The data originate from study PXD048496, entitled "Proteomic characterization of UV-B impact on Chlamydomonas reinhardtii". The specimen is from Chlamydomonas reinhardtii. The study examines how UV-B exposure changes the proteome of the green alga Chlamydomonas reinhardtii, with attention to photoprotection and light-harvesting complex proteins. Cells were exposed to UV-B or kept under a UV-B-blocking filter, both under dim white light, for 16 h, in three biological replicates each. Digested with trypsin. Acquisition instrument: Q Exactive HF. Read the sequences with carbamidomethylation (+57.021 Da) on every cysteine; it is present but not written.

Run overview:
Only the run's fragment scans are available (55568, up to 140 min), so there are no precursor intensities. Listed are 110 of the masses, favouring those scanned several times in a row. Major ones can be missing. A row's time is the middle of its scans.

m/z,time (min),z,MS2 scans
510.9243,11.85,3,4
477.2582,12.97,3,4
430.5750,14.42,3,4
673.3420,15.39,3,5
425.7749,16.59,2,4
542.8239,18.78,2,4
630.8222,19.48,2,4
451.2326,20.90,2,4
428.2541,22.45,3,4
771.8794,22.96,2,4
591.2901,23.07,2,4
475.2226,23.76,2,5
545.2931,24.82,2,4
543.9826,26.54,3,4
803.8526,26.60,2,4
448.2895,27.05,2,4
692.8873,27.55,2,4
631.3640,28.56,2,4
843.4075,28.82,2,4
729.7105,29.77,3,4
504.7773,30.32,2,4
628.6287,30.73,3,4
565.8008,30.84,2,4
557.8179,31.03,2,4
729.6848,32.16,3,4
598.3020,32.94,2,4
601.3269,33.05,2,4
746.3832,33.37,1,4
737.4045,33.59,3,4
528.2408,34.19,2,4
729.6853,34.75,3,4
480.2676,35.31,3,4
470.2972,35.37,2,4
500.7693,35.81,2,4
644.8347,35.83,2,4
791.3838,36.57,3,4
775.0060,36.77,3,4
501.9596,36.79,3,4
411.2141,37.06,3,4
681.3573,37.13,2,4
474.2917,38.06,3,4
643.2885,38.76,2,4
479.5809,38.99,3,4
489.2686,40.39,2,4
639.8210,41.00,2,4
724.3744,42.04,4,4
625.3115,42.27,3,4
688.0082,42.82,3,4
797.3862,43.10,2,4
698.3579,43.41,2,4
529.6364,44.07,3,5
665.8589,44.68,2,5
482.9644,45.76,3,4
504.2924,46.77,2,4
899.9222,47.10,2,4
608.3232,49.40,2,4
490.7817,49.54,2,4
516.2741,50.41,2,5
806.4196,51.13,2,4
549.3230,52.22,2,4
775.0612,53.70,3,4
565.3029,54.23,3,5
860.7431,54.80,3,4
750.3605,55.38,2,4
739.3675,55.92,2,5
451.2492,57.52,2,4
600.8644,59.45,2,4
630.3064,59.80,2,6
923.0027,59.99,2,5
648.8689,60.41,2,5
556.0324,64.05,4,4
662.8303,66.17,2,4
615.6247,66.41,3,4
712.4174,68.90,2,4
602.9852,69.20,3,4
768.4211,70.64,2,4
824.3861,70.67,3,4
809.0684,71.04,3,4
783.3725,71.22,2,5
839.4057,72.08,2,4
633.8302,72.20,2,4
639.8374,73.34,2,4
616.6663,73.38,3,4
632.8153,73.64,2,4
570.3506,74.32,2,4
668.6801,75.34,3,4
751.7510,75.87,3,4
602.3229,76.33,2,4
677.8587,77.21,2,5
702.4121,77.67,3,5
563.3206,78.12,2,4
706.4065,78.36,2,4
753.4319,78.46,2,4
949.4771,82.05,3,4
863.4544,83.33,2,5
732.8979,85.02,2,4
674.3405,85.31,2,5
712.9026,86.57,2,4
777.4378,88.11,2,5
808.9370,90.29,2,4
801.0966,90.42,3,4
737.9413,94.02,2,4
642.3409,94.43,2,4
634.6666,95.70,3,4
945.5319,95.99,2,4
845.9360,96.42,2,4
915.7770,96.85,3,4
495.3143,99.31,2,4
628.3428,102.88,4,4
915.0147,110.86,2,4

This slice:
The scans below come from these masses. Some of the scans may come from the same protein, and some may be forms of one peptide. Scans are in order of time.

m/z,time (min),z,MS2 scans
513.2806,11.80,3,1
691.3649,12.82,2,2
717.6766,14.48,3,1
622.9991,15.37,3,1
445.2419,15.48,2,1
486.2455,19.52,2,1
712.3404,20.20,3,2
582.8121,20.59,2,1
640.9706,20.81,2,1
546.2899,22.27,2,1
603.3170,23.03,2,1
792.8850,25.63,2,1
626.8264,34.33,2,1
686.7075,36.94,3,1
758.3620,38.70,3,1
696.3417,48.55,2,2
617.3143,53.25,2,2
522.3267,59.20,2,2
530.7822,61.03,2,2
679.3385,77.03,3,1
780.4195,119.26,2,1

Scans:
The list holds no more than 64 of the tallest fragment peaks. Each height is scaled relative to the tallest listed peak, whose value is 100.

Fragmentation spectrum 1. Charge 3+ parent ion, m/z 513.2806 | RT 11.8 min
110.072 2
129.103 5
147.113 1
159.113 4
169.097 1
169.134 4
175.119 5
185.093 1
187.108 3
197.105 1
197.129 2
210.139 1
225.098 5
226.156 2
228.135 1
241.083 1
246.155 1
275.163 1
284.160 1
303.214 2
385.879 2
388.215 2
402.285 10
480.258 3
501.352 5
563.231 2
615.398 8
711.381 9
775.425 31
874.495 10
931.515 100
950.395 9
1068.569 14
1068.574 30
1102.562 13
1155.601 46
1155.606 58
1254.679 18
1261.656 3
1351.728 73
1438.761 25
Interpreted peaks: y1 175.12, y2 303.21, y3 402.29, y4 501.35, y5 615.40, y6 775.43, y6^2 388.22, y7 874.50, y8 931.52, y9 1068.57, y10 1155.61, y11 1254.68, y12 1351.73, y13 1438.76, y13^3 480.26, b2 187.11, b3 284.16, b2-18 169.10, a2 159.11, int PV-28 169.13, int SP 185.09, int SH-28 197.11, int PV 197.13, int SH 225.10, imm(H) 110.07
ID: VSPVSHGVCNVVKR
Confidence: high
Protein: Sugar phosphate transporter domain-containing protein (CHLRE_01g045550v5, A8HN02)

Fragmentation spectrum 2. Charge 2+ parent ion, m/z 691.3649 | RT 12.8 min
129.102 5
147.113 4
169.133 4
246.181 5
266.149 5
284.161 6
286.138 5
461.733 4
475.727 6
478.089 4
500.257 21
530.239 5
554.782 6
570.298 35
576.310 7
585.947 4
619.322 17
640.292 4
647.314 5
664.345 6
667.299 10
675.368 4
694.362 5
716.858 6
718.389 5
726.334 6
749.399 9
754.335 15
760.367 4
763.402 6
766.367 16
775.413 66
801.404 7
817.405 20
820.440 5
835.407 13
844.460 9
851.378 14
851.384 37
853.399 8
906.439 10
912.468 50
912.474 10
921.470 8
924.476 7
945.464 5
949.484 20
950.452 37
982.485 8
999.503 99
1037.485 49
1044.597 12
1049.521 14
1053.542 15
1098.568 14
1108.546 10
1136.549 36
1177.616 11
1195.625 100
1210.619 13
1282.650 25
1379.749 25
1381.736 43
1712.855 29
Relative to scan 1, the neutral mass is about 156.10 Da lighter. Shared peaks include scan 1's b3. Shifted by that mass: that scan's y2 to 147.11 (y1 here), y3 to 246.18 (y2 here), y6 to 619.32 (y5 here), y7 to 718.39 (y6 here), y8 to 775.41 (y7 here).
Interpreted peaks: y1 147.11, y2 246.18, y5 619.32, y6 718.39, y7 775.41, y8 912.47, y9 999.50, y9^2 500.26, y10 1098.57, y11 1195.63, y12 1282.65, b3 284.16, b7 664.35, b8 763.40, b10 1037.49, b11 1136.55, y1-18 129.10, y9-17 982.49, y11-18 1177.62, b3-18 266.15
ID: VSPVSHGVCNVVK
Confidence: high
Protein: Sugar phosphate transporter domain-containing protein (CHLRE_01g045550v5, A8HN02)

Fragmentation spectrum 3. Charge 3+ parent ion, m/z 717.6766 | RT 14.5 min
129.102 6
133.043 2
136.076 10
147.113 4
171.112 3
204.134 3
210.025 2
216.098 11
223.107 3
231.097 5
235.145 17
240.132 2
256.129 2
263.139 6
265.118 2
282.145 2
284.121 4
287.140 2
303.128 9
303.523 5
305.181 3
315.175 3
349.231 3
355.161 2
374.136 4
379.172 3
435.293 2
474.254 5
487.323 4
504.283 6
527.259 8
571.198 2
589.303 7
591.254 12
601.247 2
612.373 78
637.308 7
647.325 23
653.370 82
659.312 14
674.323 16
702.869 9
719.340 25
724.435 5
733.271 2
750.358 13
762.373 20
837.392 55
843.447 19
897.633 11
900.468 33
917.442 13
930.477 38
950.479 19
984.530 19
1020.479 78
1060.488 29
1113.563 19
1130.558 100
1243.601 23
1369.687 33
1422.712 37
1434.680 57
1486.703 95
Interpreted peaks: y1 147.11, y2 204.13, y3 305.18, y6 612.37, y9 984.53, y10 1113.56, y13 1486.70, b2 263.14, b7 762.37, y1-18 129.10, y13-64 1422.71, a2 235.15, int PM(+15.99)E 374.14, imm(Y) 136.08
ID: VYTEATPM(+15.99)EEDEKPPLTGK
Confidence: high
Protein: Starch synthase, chloroplastic/amyloplastic (CHLRE_17g721500v5, A0A2K3CQC6)

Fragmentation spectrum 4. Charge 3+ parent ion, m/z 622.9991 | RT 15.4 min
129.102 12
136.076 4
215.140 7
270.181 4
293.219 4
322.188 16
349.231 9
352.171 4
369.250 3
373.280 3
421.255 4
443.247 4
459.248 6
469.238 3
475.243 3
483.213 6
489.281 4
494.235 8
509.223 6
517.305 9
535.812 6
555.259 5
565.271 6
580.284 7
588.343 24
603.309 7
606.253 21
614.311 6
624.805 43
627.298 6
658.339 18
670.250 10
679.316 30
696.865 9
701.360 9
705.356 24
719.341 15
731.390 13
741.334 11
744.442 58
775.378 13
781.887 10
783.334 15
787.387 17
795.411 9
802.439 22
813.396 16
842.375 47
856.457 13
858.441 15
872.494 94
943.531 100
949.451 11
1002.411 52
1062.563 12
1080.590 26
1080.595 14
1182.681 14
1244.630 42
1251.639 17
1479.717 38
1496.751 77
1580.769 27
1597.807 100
Interpreted peaks: y5 517.31, y6 588.34, y8 744.44, y9 872.49, y10 943.53, y11 1080.59, y13 1251.64, y15^2 705.36, y16 1496.75, y17 1597.81, b3 270.18, b9 787.39, y11-18 1062.56, y15-17^2 696.87, y16-17 1479.72, y17-17 1580.77, a2 129.10, int IT 215.14
ID: GVITSSAGNHAQGVALAASR
Confidence: high
Protein: Threonine dehydratase (CHLRE_02g073200v5, A0A2K3DZY2)

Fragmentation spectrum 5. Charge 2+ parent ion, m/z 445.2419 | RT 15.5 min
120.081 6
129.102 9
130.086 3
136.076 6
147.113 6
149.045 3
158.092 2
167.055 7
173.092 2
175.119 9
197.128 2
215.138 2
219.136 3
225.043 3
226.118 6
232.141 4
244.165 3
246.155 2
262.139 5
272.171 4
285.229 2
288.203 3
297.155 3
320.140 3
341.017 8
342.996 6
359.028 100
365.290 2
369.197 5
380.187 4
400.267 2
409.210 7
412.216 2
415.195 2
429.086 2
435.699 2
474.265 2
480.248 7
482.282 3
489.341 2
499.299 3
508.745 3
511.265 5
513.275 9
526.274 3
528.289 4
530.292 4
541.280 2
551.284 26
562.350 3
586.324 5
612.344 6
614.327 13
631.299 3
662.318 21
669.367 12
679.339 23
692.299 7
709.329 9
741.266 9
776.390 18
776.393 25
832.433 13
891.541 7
Interpreted peaks: y1 147.11, y2 262.14, y3 409.21, y4 480.25, y5 551.28, y6 679.34, y7 776.39, y1-18 129.10, y1-17 130.09, y6-17 662.32, y7-17^2 380.19, int PQA 297.16, imm(F) 120.08
ID: LPQAAFDK
Confidence: high
Protein: Starch synthase, chloroplastic/amyloplastic (CHLRE_17g721500v5, A0A2K3CQC6)

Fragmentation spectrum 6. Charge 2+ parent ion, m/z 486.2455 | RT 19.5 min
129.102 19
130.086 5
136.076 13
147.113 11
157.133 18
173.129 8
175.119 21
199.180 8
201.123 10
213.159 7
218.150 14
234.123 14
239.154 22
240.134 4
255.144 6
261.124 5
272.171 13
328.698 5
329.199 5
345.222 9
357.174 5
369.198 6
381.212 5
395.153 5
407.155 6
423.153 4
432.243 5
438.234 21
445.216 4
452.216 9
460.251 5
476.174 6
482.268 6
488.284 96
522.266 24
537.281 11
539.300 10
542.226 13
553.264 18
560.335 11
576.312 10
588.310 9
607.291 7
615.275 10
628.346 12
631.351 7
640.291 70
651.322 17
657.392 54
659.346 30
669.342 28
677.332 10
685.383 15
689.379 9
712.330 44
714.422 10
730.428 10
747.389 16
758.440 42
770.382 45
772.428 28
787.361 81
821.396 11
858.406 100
Interpreted peaks: y1 147.11, y2 218.15, y3 381.21, y4 438.23, y5 553.26, y6 640.29, y7 787.36, y8 858.41, y1-18 129.10, y1-17 130.09, y2-17 201.12, a2 157.13, int FSDG 407.16, int SDGY 423.15, imm(Y) 136.08
ID: LAFSDGYAK
Confidence: high
Protein: Starch synthase, chloroplastic/amyloplastic (CHLRE_17g721500v5, A0A2K3CQC6)

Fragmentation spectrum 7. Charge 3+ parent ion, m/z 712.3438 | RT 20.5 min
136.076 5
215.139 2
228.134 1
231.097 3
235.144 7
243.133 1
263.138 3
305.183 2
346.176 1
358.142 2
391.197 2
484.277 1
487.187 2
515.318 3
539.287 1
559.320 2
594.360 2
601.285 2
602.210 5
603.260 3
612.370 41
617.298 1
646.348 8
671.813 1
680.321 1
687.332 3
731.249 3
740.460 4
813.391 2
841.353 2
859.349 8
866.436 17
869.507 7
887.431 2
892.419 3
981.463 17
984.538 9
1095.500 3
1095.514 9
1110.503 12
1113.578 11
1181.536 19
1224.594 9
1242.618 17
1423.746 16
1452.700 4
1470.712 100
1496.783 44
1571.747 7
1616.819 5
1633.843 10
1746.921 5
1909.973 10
Relative to scan 3, the neutral mass is about 16.00 Da lighter. The peaks in common include that scan's b2, y3, y6, y9 and y10. Shifted by that mass: that scan's y13 to 1470.71.
Interpreted peaks: y3 305.18, y5 515.32, y6 612.37, y7 740.46, y8 869.51, y9 984.54, y10 1113.58, y11 1242.62, y12^2 687.33, y13 1470.71, y14 1571.75, b2 263.14, y6-18 594.36, y13-18 1452.70, y15-17^2 813.39, b3-18 346.18, a2 235.14, int LT 215.14, int TE 231.10, int PME 358.14, int PMEE 487.19, int PMEED 602.21, int PMEEDE 731.25, imm(Y) 136.08
ID: VYTEATPMEEDEKPPLTGK
Confidence: high
Protein: Starch synthase, chloroplastic/amyloplastic (CHLRE_17g721500v5, A0A2K3CQC6)

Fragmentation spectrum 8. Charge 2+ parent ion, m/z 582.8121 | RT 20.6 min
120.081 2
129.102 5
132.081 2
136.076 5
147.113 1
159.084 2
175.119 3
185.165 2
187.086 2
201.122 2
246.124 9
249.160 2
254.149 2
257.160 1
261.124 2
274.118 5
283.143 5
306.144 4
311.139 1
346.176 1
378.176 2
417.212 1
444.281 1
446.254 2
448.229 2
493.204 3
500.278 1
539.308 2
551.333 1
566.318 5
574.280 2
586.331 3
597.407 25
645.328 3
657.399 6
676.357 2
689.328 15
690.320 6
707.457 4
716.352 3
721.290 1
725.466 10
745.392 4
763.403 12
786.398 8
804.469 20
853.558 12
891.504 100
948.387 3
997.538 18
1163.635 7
Interpreted peaks: y1 147.11, y4 444.28, y6 657.40, y7 804.47, y8 891.50, y8^2 446.25, b2 274.12, y1-18 129.10, a2 246.12, int VT 201.12, int SFGR 448.23, imm(F) 120.08
ID: SWSFGRPVTK
Confidence: high
Protein: Sugar phosphate transporter domain-containing protein (CHLRE_01g045550v5, A8HN02)

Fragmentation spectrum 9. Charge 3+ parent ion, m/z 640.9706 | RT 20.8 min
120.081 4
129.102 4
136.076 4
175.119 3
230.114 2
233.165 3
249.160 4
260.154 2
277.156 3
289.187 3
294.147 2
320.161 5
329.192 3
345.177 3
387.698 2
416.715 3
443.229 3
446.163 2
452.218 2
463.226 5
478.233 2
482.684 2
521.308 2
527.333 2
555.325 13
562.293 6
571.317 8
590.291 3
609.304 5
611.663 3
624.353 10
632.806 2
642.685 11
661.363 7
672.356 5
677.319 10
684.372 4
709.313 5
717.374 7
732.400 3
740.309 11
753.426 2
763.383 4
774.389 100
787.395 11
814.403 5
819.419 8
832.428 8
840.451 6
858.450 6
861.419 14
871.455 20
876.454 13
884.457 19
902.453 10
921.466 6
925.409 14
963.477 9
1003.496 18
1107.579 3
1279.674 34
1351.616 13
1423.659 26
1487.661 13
Interpreted peaks: y2 294.15, y4 452.22, y7 740.31, y15 1487.66, b3 320.16, y1-18 129.10, y15-64 1423.66, b8-18 763.38, imm(F) 120.08, imm(Y) 136.08
ID: TAFIAGYGDVGKGCASAM(+15.99)K at M+1
Confidence: medium
Protein: Adenosylhomocysteinase (CHLRE_03g204250v5, A8IXE0), if the peptide is right

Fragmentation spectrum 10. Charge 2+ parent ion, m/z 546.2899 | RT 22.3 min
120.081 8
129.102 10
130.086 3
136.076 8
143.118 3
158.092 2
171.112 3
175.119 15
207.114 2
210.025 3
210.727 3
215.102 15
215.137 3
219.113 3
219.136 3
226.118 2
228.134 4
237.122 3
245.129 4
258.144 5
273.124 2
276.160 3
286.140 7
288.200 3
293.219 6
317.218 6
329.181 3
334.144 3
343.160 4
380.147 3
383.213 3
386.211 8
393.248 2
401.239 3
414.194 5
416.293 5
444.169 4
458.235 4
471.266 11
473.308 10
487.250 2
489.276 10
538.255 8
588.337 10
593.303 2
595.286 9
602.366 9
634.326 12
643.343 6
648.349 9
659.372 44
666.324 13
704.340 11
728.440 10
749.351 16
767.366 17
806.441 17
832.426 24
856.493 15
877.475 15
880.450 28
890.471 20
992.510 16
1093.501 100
Interpreted peaks: y3 317.22, y5 473.31, y6 588.34, y7 659.37, y8 806.44, y9 877.48, y10 992.51, b2 215.10, b3 286.14, y1-18 129.10, y1-17 130.09, a3 258.14, int GVA 228.13, int ADGV 343.16, imm(F) 120.08
ID: VDAFADGVAVK
Confidence: high
Protein: Threonine dehydratase (CHLRE_02g073200v5, A0A2K3DZY2)

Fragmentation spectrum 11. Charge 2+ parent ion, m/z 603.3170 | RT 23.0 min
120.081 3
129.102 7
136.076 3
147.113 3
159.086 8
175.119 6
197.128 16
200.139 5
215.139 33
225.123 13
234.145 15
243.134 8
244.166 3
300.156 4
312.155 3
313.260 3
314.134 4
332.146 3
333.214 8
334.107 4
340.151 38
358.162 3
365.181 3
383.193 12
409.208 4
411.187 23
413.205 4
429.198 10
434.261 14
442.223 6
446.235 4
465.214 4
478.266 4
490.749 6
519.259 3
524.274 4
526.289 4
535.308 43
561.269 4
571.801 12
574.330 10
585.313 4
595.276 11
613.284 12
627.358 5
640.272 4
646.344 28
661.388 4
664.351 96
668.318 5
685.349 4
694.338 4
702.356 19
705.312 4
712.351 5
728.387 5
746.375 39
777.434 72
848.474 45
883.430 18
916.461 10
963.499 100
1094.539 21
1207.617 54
Interpreted peaks: y1 147.11, y2 234.15, y3 333.21, y4 434.26, y5 535.31, y6 664.35, y7 777.43, y8 848.47, y9 963.50, b2 243.13, b3 358.16, b4 429.20, y1-18 129.10, y6-18 646.34, b2-18 225.12, b3-18 340.15, b4-18 411.19, b5-18 524.27, a2 215.14, int LDA 300.16, int ETT-18 314.13, int ETT 332.15
ID: ELDALETTVSK
Confidence: high
Protein: Sugar phosphate transporter domain-containing protein (CHLRE_01g045550v5, A8HN02)

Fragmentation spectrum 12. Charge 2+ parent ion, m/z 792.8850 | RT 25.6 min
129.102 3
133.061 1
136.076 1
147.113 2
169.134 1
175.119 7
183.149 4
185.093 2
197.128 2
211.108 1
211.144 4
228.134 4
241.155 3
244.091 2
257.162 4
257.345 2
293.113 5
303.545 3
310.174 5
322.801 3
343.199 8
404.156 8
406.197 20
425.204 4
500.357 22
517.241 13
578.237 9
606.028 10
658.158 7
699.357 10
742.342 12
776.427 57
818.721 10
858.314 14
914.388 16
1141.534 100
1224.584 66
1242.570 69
Interpreted peaks: y1 133.06, y3 343.20, b2 228.13, b5 699.36, b9 1141.53, b10 1242.57, b2-17 211.11, int PI-28 183.15, int PI 211.14
ID: VQWERPTEDTPIN
Confidence: fairly high
Protein: Uncharacterized protein (CHLRE_12g486050v5, A0A2K3D2E9)

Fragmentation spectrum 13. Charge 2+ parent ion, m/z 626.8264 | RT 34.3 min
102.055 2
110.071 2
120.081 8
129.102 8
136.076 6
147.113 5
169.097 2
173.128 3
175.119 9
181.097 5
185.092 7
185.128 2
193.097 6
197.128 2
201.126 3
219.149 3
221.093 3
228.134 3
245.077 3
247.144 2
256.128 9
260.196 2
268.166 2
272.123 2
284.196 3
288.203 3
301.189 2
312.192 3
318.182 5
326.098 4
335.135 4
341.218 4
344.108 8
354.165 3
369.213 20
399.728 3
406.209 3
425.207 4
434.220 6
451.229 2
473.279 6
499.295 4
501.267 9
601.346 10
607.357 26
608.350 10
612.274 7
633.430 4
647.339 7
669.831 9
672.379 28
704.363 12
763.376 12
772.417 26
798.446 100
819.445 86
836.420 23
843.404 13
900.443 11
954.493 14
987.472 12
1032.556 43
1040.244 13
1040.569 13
Interpreted peaks: y1 175.12, y2 288.20, y4 473.28, y5 601.35, y6 672.38, y7 819.45, y10 1032.56, b2 221.09, b4 335.14, a2 193.10, int VFA 318.18, imm(F) 120.08, imm(Y) 136.08
ID: GYGGVFAQANLR
Confidence: high
Protein: Prolyl endopeptidase (CHLRE_12g541800v5, A0A2K3D6V6)

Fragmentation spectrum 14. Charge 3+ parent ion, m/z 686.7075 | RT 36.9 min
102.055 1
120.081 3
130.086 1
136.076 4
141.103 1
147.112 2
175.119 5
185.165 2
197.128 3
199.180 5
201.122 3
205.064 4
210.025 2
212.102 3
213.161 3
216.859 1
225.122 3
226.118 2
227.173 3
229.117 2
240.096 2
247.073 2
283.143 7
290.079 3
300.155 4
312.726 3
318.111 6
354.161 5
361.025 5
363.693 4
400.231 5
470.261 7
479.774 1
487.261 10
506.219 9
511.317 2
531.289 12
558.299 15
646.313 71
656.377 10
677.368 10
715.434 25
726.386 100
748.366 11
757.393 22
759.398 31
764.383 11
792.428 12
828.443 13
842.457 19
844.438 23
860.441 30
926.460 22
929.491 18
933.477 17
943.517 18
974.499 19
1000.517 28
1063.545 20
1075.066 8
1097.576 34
Interpreted peaks: y1 175.12, y3 400.23, y4 487.26, y5 558.30, y7 726.39, y7^2 363.69, b2 227.17, a2 199.18
ID: LLATLQHNLAAADPAASPQR
Confidence: low
Protein: Prolyl endopeptidase (CHLRE_12g541800v5, A0A2K3D6V6), if the peptide is right

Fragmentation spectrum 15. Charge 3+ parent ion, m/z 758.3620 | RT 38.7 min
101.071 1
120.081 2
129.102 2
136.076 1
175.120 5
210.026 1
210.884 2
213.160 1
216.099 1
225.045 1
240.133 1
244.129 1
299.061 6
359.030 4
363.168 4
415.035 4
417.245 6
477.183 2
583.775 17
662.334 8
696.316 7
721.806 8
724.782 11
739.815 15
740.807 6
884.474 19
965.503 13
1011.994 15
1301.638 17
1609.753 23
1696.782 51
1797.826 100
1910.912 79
Interpreted peaks: y1 175.12, y3 417.25, y9^2 583.78, y13 1609.75, y14 1696.78, y15 1797.83, y16 1910.91, b3 363.17, int SQ 216.10, imm(Q) 101.07, imm(F) 120.08
ID: FSQLTSSQLDTVM(+31.99)RDDLER
Confidence: very low
Protein: Small ribosomal subunit protein uS13 (RPS18, P49202), if the peptide is right

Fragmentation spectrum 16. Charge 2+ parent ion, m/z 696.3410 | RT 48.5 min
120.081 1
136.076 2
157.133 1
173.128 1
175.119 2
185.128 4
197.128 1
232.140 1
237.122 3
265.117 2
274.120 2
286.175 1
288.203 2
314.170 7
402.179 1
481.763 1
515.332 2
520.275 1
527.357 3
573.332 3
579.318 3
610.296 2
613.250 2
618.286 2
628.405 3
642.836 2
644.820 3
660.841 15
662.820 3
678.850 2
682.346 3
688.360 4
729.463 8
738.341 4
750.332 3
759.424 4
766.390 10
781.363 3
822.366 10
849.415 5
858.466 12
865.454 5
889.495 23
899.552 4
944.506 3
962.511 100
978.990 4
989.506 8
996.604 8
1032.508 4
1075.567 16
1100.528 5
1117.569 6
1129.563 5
Interpreted peaks: y1 175.12, y2 288.20, y4 515.33, y6 729.46, y7 889.50, y8 1075.57
ID: GGSDWCTIQVLR
Confidence: high
Protein: Prolyl endopeptidase (CHLRE_12g541800v5, A0A2K3D6V6)

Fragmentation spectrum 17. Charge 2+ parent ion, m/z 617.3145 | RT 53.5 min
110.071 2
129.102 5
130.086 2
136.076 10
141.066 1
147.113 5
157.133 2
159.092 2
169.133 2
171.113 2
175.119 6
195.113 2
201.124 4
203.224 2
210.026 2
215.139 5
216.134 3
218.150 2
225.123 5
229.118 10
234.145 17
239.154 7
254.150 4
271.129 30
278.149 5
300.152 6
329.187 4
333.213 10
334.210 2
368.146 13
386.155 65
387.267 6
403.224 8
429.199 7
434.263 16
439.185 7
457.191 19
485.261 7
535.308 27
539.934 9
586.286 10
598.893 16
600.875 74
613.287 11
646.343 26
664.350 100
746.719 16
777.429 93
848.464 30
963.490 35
Relative to scan 11, the neutral mass is about 27.99 Da heavier. The peaks in common include that scan's y2, y3, y4, y5, y6, y7, y8 and y9. Shifted by that mass: scan 11's b2 to 271.13, b3 to 386.16, b4 to 457.19.
Interpreted peaks: y1 147.11, y2 234.15, y3 333.21, y4 434.26, y5 535.31, y6 664.35, y7 777.43, y8 848.46, y9 963.49, b2 271.13, b3 386.16, b4 457.19, y1-18 129.10, y1-17 130.09, y2-18 216.13, y6-18 646.34, b3-18 368.15, b4-18 439.19, a4 429.20, int TV 201.12, int LD 229.12
ID: (+27.99)-ELDALETTVSK
Confidence: fairly high
Protein: Sugar phosphate transporter domain-containing protein (CHLRE_01g045550v5, A8HN02)

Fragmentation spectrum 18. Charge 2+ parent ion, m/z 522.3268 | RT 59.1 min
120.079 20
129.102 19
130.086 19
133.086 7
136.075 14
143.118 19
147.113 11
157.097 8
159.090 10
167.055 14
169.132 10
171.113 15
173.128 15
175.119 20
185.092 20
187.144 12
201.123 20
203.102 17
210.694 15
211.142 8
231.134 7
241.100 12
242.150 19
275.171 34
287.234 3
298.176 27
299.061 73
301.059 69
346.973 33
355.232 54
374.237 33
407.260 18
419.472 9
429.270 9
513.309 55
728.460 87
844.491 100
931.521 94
Interpreted peaks: y1 147.11, y3 275.17, y4 374.24, y7 728.46, b2 203.10, b4 429.27, y1-18 129.10, y1-17 130.09, b2-18 185.09, b3-18 298.18, int LLQ 355.23
ID: TTLLQIVAGK
Confidence: high
Protein: Uncharacterized protein (CHLRE_13g580300v5, A8HTT9)

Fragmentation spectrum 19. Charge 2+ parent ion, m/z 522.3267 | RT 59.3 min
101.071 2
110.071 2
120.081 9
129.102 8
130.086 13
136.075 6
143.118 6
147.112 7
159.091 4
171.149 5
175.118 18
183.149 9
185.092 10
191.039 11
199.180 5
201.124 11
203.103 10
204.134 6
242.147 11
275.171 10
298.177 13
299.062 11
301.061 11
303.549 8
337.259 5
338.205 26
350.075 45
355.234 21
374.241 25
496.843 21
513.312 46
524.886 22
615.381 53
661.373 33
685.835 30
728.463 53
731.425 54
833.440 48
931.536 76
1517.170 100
Same precursor as scan 18 and at about the same time. Recurring here: scan 18's b2, y1, y3, y4 and y7.
Interpreted peaks: y1 147.11, y2 204.13, y3 275.17, y4 374.24, y6 615.38, y7 728.46, b2 203.10, y1-18 129.10, y1-17 130.09, b2-18 185.09, b3-18 298.18, int LLQ 355.23, imm(Q) 101.07
ID: TTLLQIVAGK
Confidence: high
Protein: Uncharacterized protein (CHLRE_13g580300v5, A8HTT9)

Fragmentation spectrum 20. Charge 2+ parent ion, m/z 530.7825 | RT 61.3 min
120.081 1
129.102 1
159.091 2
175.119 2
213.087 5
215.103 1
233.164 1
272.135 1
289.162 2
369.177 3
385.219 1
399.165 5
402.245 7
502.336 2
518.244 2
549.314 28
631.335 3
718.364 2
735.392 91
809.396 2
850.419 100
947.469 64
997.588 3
Interpreted peaks: y1 175.12, y2 289.16, y3 402.25, y4 549.31, y5 735.39, y6 850.42, y7 947.47, y2-17 272.14, y3-17 385.22, y5-17 718.36, int PD 213.09, int PDW 399.17, imm(F) 120.08, imm(W) 159.09
ID: IPDWFLNR
Confidence: high
Protein: Small ribosomal subunit protein uS13 (RPS18, P49202)

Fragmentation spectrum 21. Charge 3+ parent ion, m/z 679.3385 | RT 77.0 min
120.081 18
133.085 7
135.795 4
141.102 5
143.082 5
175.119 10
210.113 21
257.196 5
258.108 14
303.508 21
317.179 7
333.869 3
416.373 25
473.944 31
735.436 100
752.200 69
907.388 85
Interpreted peaks: y1 175.12, y6 735.44, b2 143.08, b3 258.11, imm(F) 120.08
ID: AADFSWIYPYSPLHNVR
Confidence: low
Protein: Prolyl endopeptidase (CHLRE_12g541800v5, A0A2K3D6V6), if the peptide is right

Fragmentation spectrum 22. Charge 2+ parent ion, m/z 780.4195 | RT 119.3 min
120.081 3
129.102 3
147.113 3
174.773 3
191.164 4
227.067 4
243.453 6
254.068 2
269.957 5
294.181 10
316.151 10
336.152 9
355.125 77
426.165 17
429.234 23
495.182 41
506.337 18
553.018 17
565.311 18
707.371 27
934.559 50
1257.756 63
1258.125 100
Interpreted peaks: y1 147.11, y2 294.18, y4 506.34, y8 934.56, b2 227.07, b3 355.13, b4 426.17, y1-18 129.10, b5-18 495.18, int ISD 316.15, int IISD 429.23, imm(F) 120.08
ID: (-17.03)-QDQASIISDLLVFK
Confidence: high
Protein: Long-chain-fatty-acid--CoA ligase (CHLRE_03g182050v5, A8JH58)

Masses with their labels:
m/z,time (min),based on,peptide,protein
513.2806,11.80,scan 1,VSPVSHGVCNVVKR,Sugar phosphate transporter domain-containing protein (A8HN02)
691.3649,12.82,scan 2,VSPVSHGVCNVVK,Sugar phosphate transporter domain-containing protein (A8HN02)
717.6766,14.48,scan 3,VYTEATPM(+15.99)EEDEKPPLTGK,"Starch synthase, chloroplastic/amyloplastic (A0A2K3CQC6)"
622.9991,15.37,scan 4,GVITSSAGNHAQGVALAASR,Threonine dehydratase (A0A2K3DZY2)
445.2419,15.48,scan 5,LPQAAFDK,"Starch synthase, chloroplastic/amyloplastic (A0A2K3CQC6)"
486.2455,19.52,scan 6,LAFSDGYAK,"Starch synthase, chloroplastic/amyloplastic (A0A2K3CQC6)"
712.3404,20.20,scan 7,VYTEATPMEEDEKPPLTGK,"Starch synthase, chloroplastic/amyloplastic (A0A2K3CQC6)"
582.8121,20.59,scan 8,SWSFGRPVTK,Sugar phosphate transporter domain-containing protein (A8HN02)
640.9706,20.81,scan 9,TAFIAGYGDVGKGCASAM(+15.99)K at M+1 (uncertain),"Adenosylhomocysteinase (A8IXE0), if the peptide is right"
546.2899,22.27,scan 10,VDAFADGVAVK,Threonine dehydratase (A0A2K3DZY2)
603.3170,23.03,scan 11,ELDALETTVSK,Sugar phosphate transporter domain-containing protein (A8HN02)
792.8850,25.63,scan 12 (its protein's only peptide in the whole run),VQWERPTEDTPIN,Uncharacterized protein (A0A2K3D2E9) (rests on one peptide)
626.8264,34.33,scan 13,GYGGVFAQANLR,Prolyl endopeptidase (A0A2K3D6V6)
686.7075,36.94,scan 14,LLATLQHNLAAADPAASPQR (uncertain),"Prolyl endopeptidase (A0A2K3D6V6), if the peptide is right"
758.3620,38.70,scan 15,FSQLTSSQLDTVM(+31.99)RDDLER (only a guess),"RPS18, if the peptide is right"
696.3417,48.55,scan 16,GGSDWCTIQVLR,Prolyl endopeptidase (A0A2K3D6V6)
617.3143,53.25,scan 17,(+27.99)-ELDALETTVSK,Sugar phosphate transporter domain-containing protein (A8HN02)
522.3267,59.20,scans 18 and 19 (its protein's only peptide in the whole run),TTLLQIVAGK,Uncharacterized protein (A8HTT9) (rests on one peptide)
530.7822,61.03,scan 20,IPDWFLNR,RPS18
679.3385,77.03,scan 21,AADFSWIYPYSPLHNVR (uncertain),"Prolyl endopeptidase (A0A2K3D6V6), if the peptide is right"
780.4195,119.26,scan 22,(-17.03)-QDQASIISDLLVFK,Long-chain-fatty-acid--CoA ligase (A8JH58)

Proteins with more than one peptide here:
- Scans 1, 2, 8, 11 and 17: 4 peptides of Sugar phosphate transporter domain-containing protein (CHLRE_01g045550v5, A8HN02). These scans cover residues 69-79, 144-153 and 333-346 of its 406 residues.
- Scans 3, 5, 6 and 7: 3 peptides of Starch synthase, chloroplastic/amyloplastic (CHLRE_17g721500v5, A0A2K3CQC6). These scans cover residues 264-299 of its 726 residues.
- Scans 4 and 10: 2 peptides of Threonine dehydratase (CHLRE_02g073200v5, A0A2K3DZY2). These scans cover residues 180-199 and 337-347 of its 630 residues.
- Scans 13 and 16: 2 peptides of Prolyl endopeptidase (CHLRE_12g541800v5, A0A2K3D6V6). These scans cover residues 216-227 and 590-601 of its 882 residues. Scans 14 and 21 may belong here too.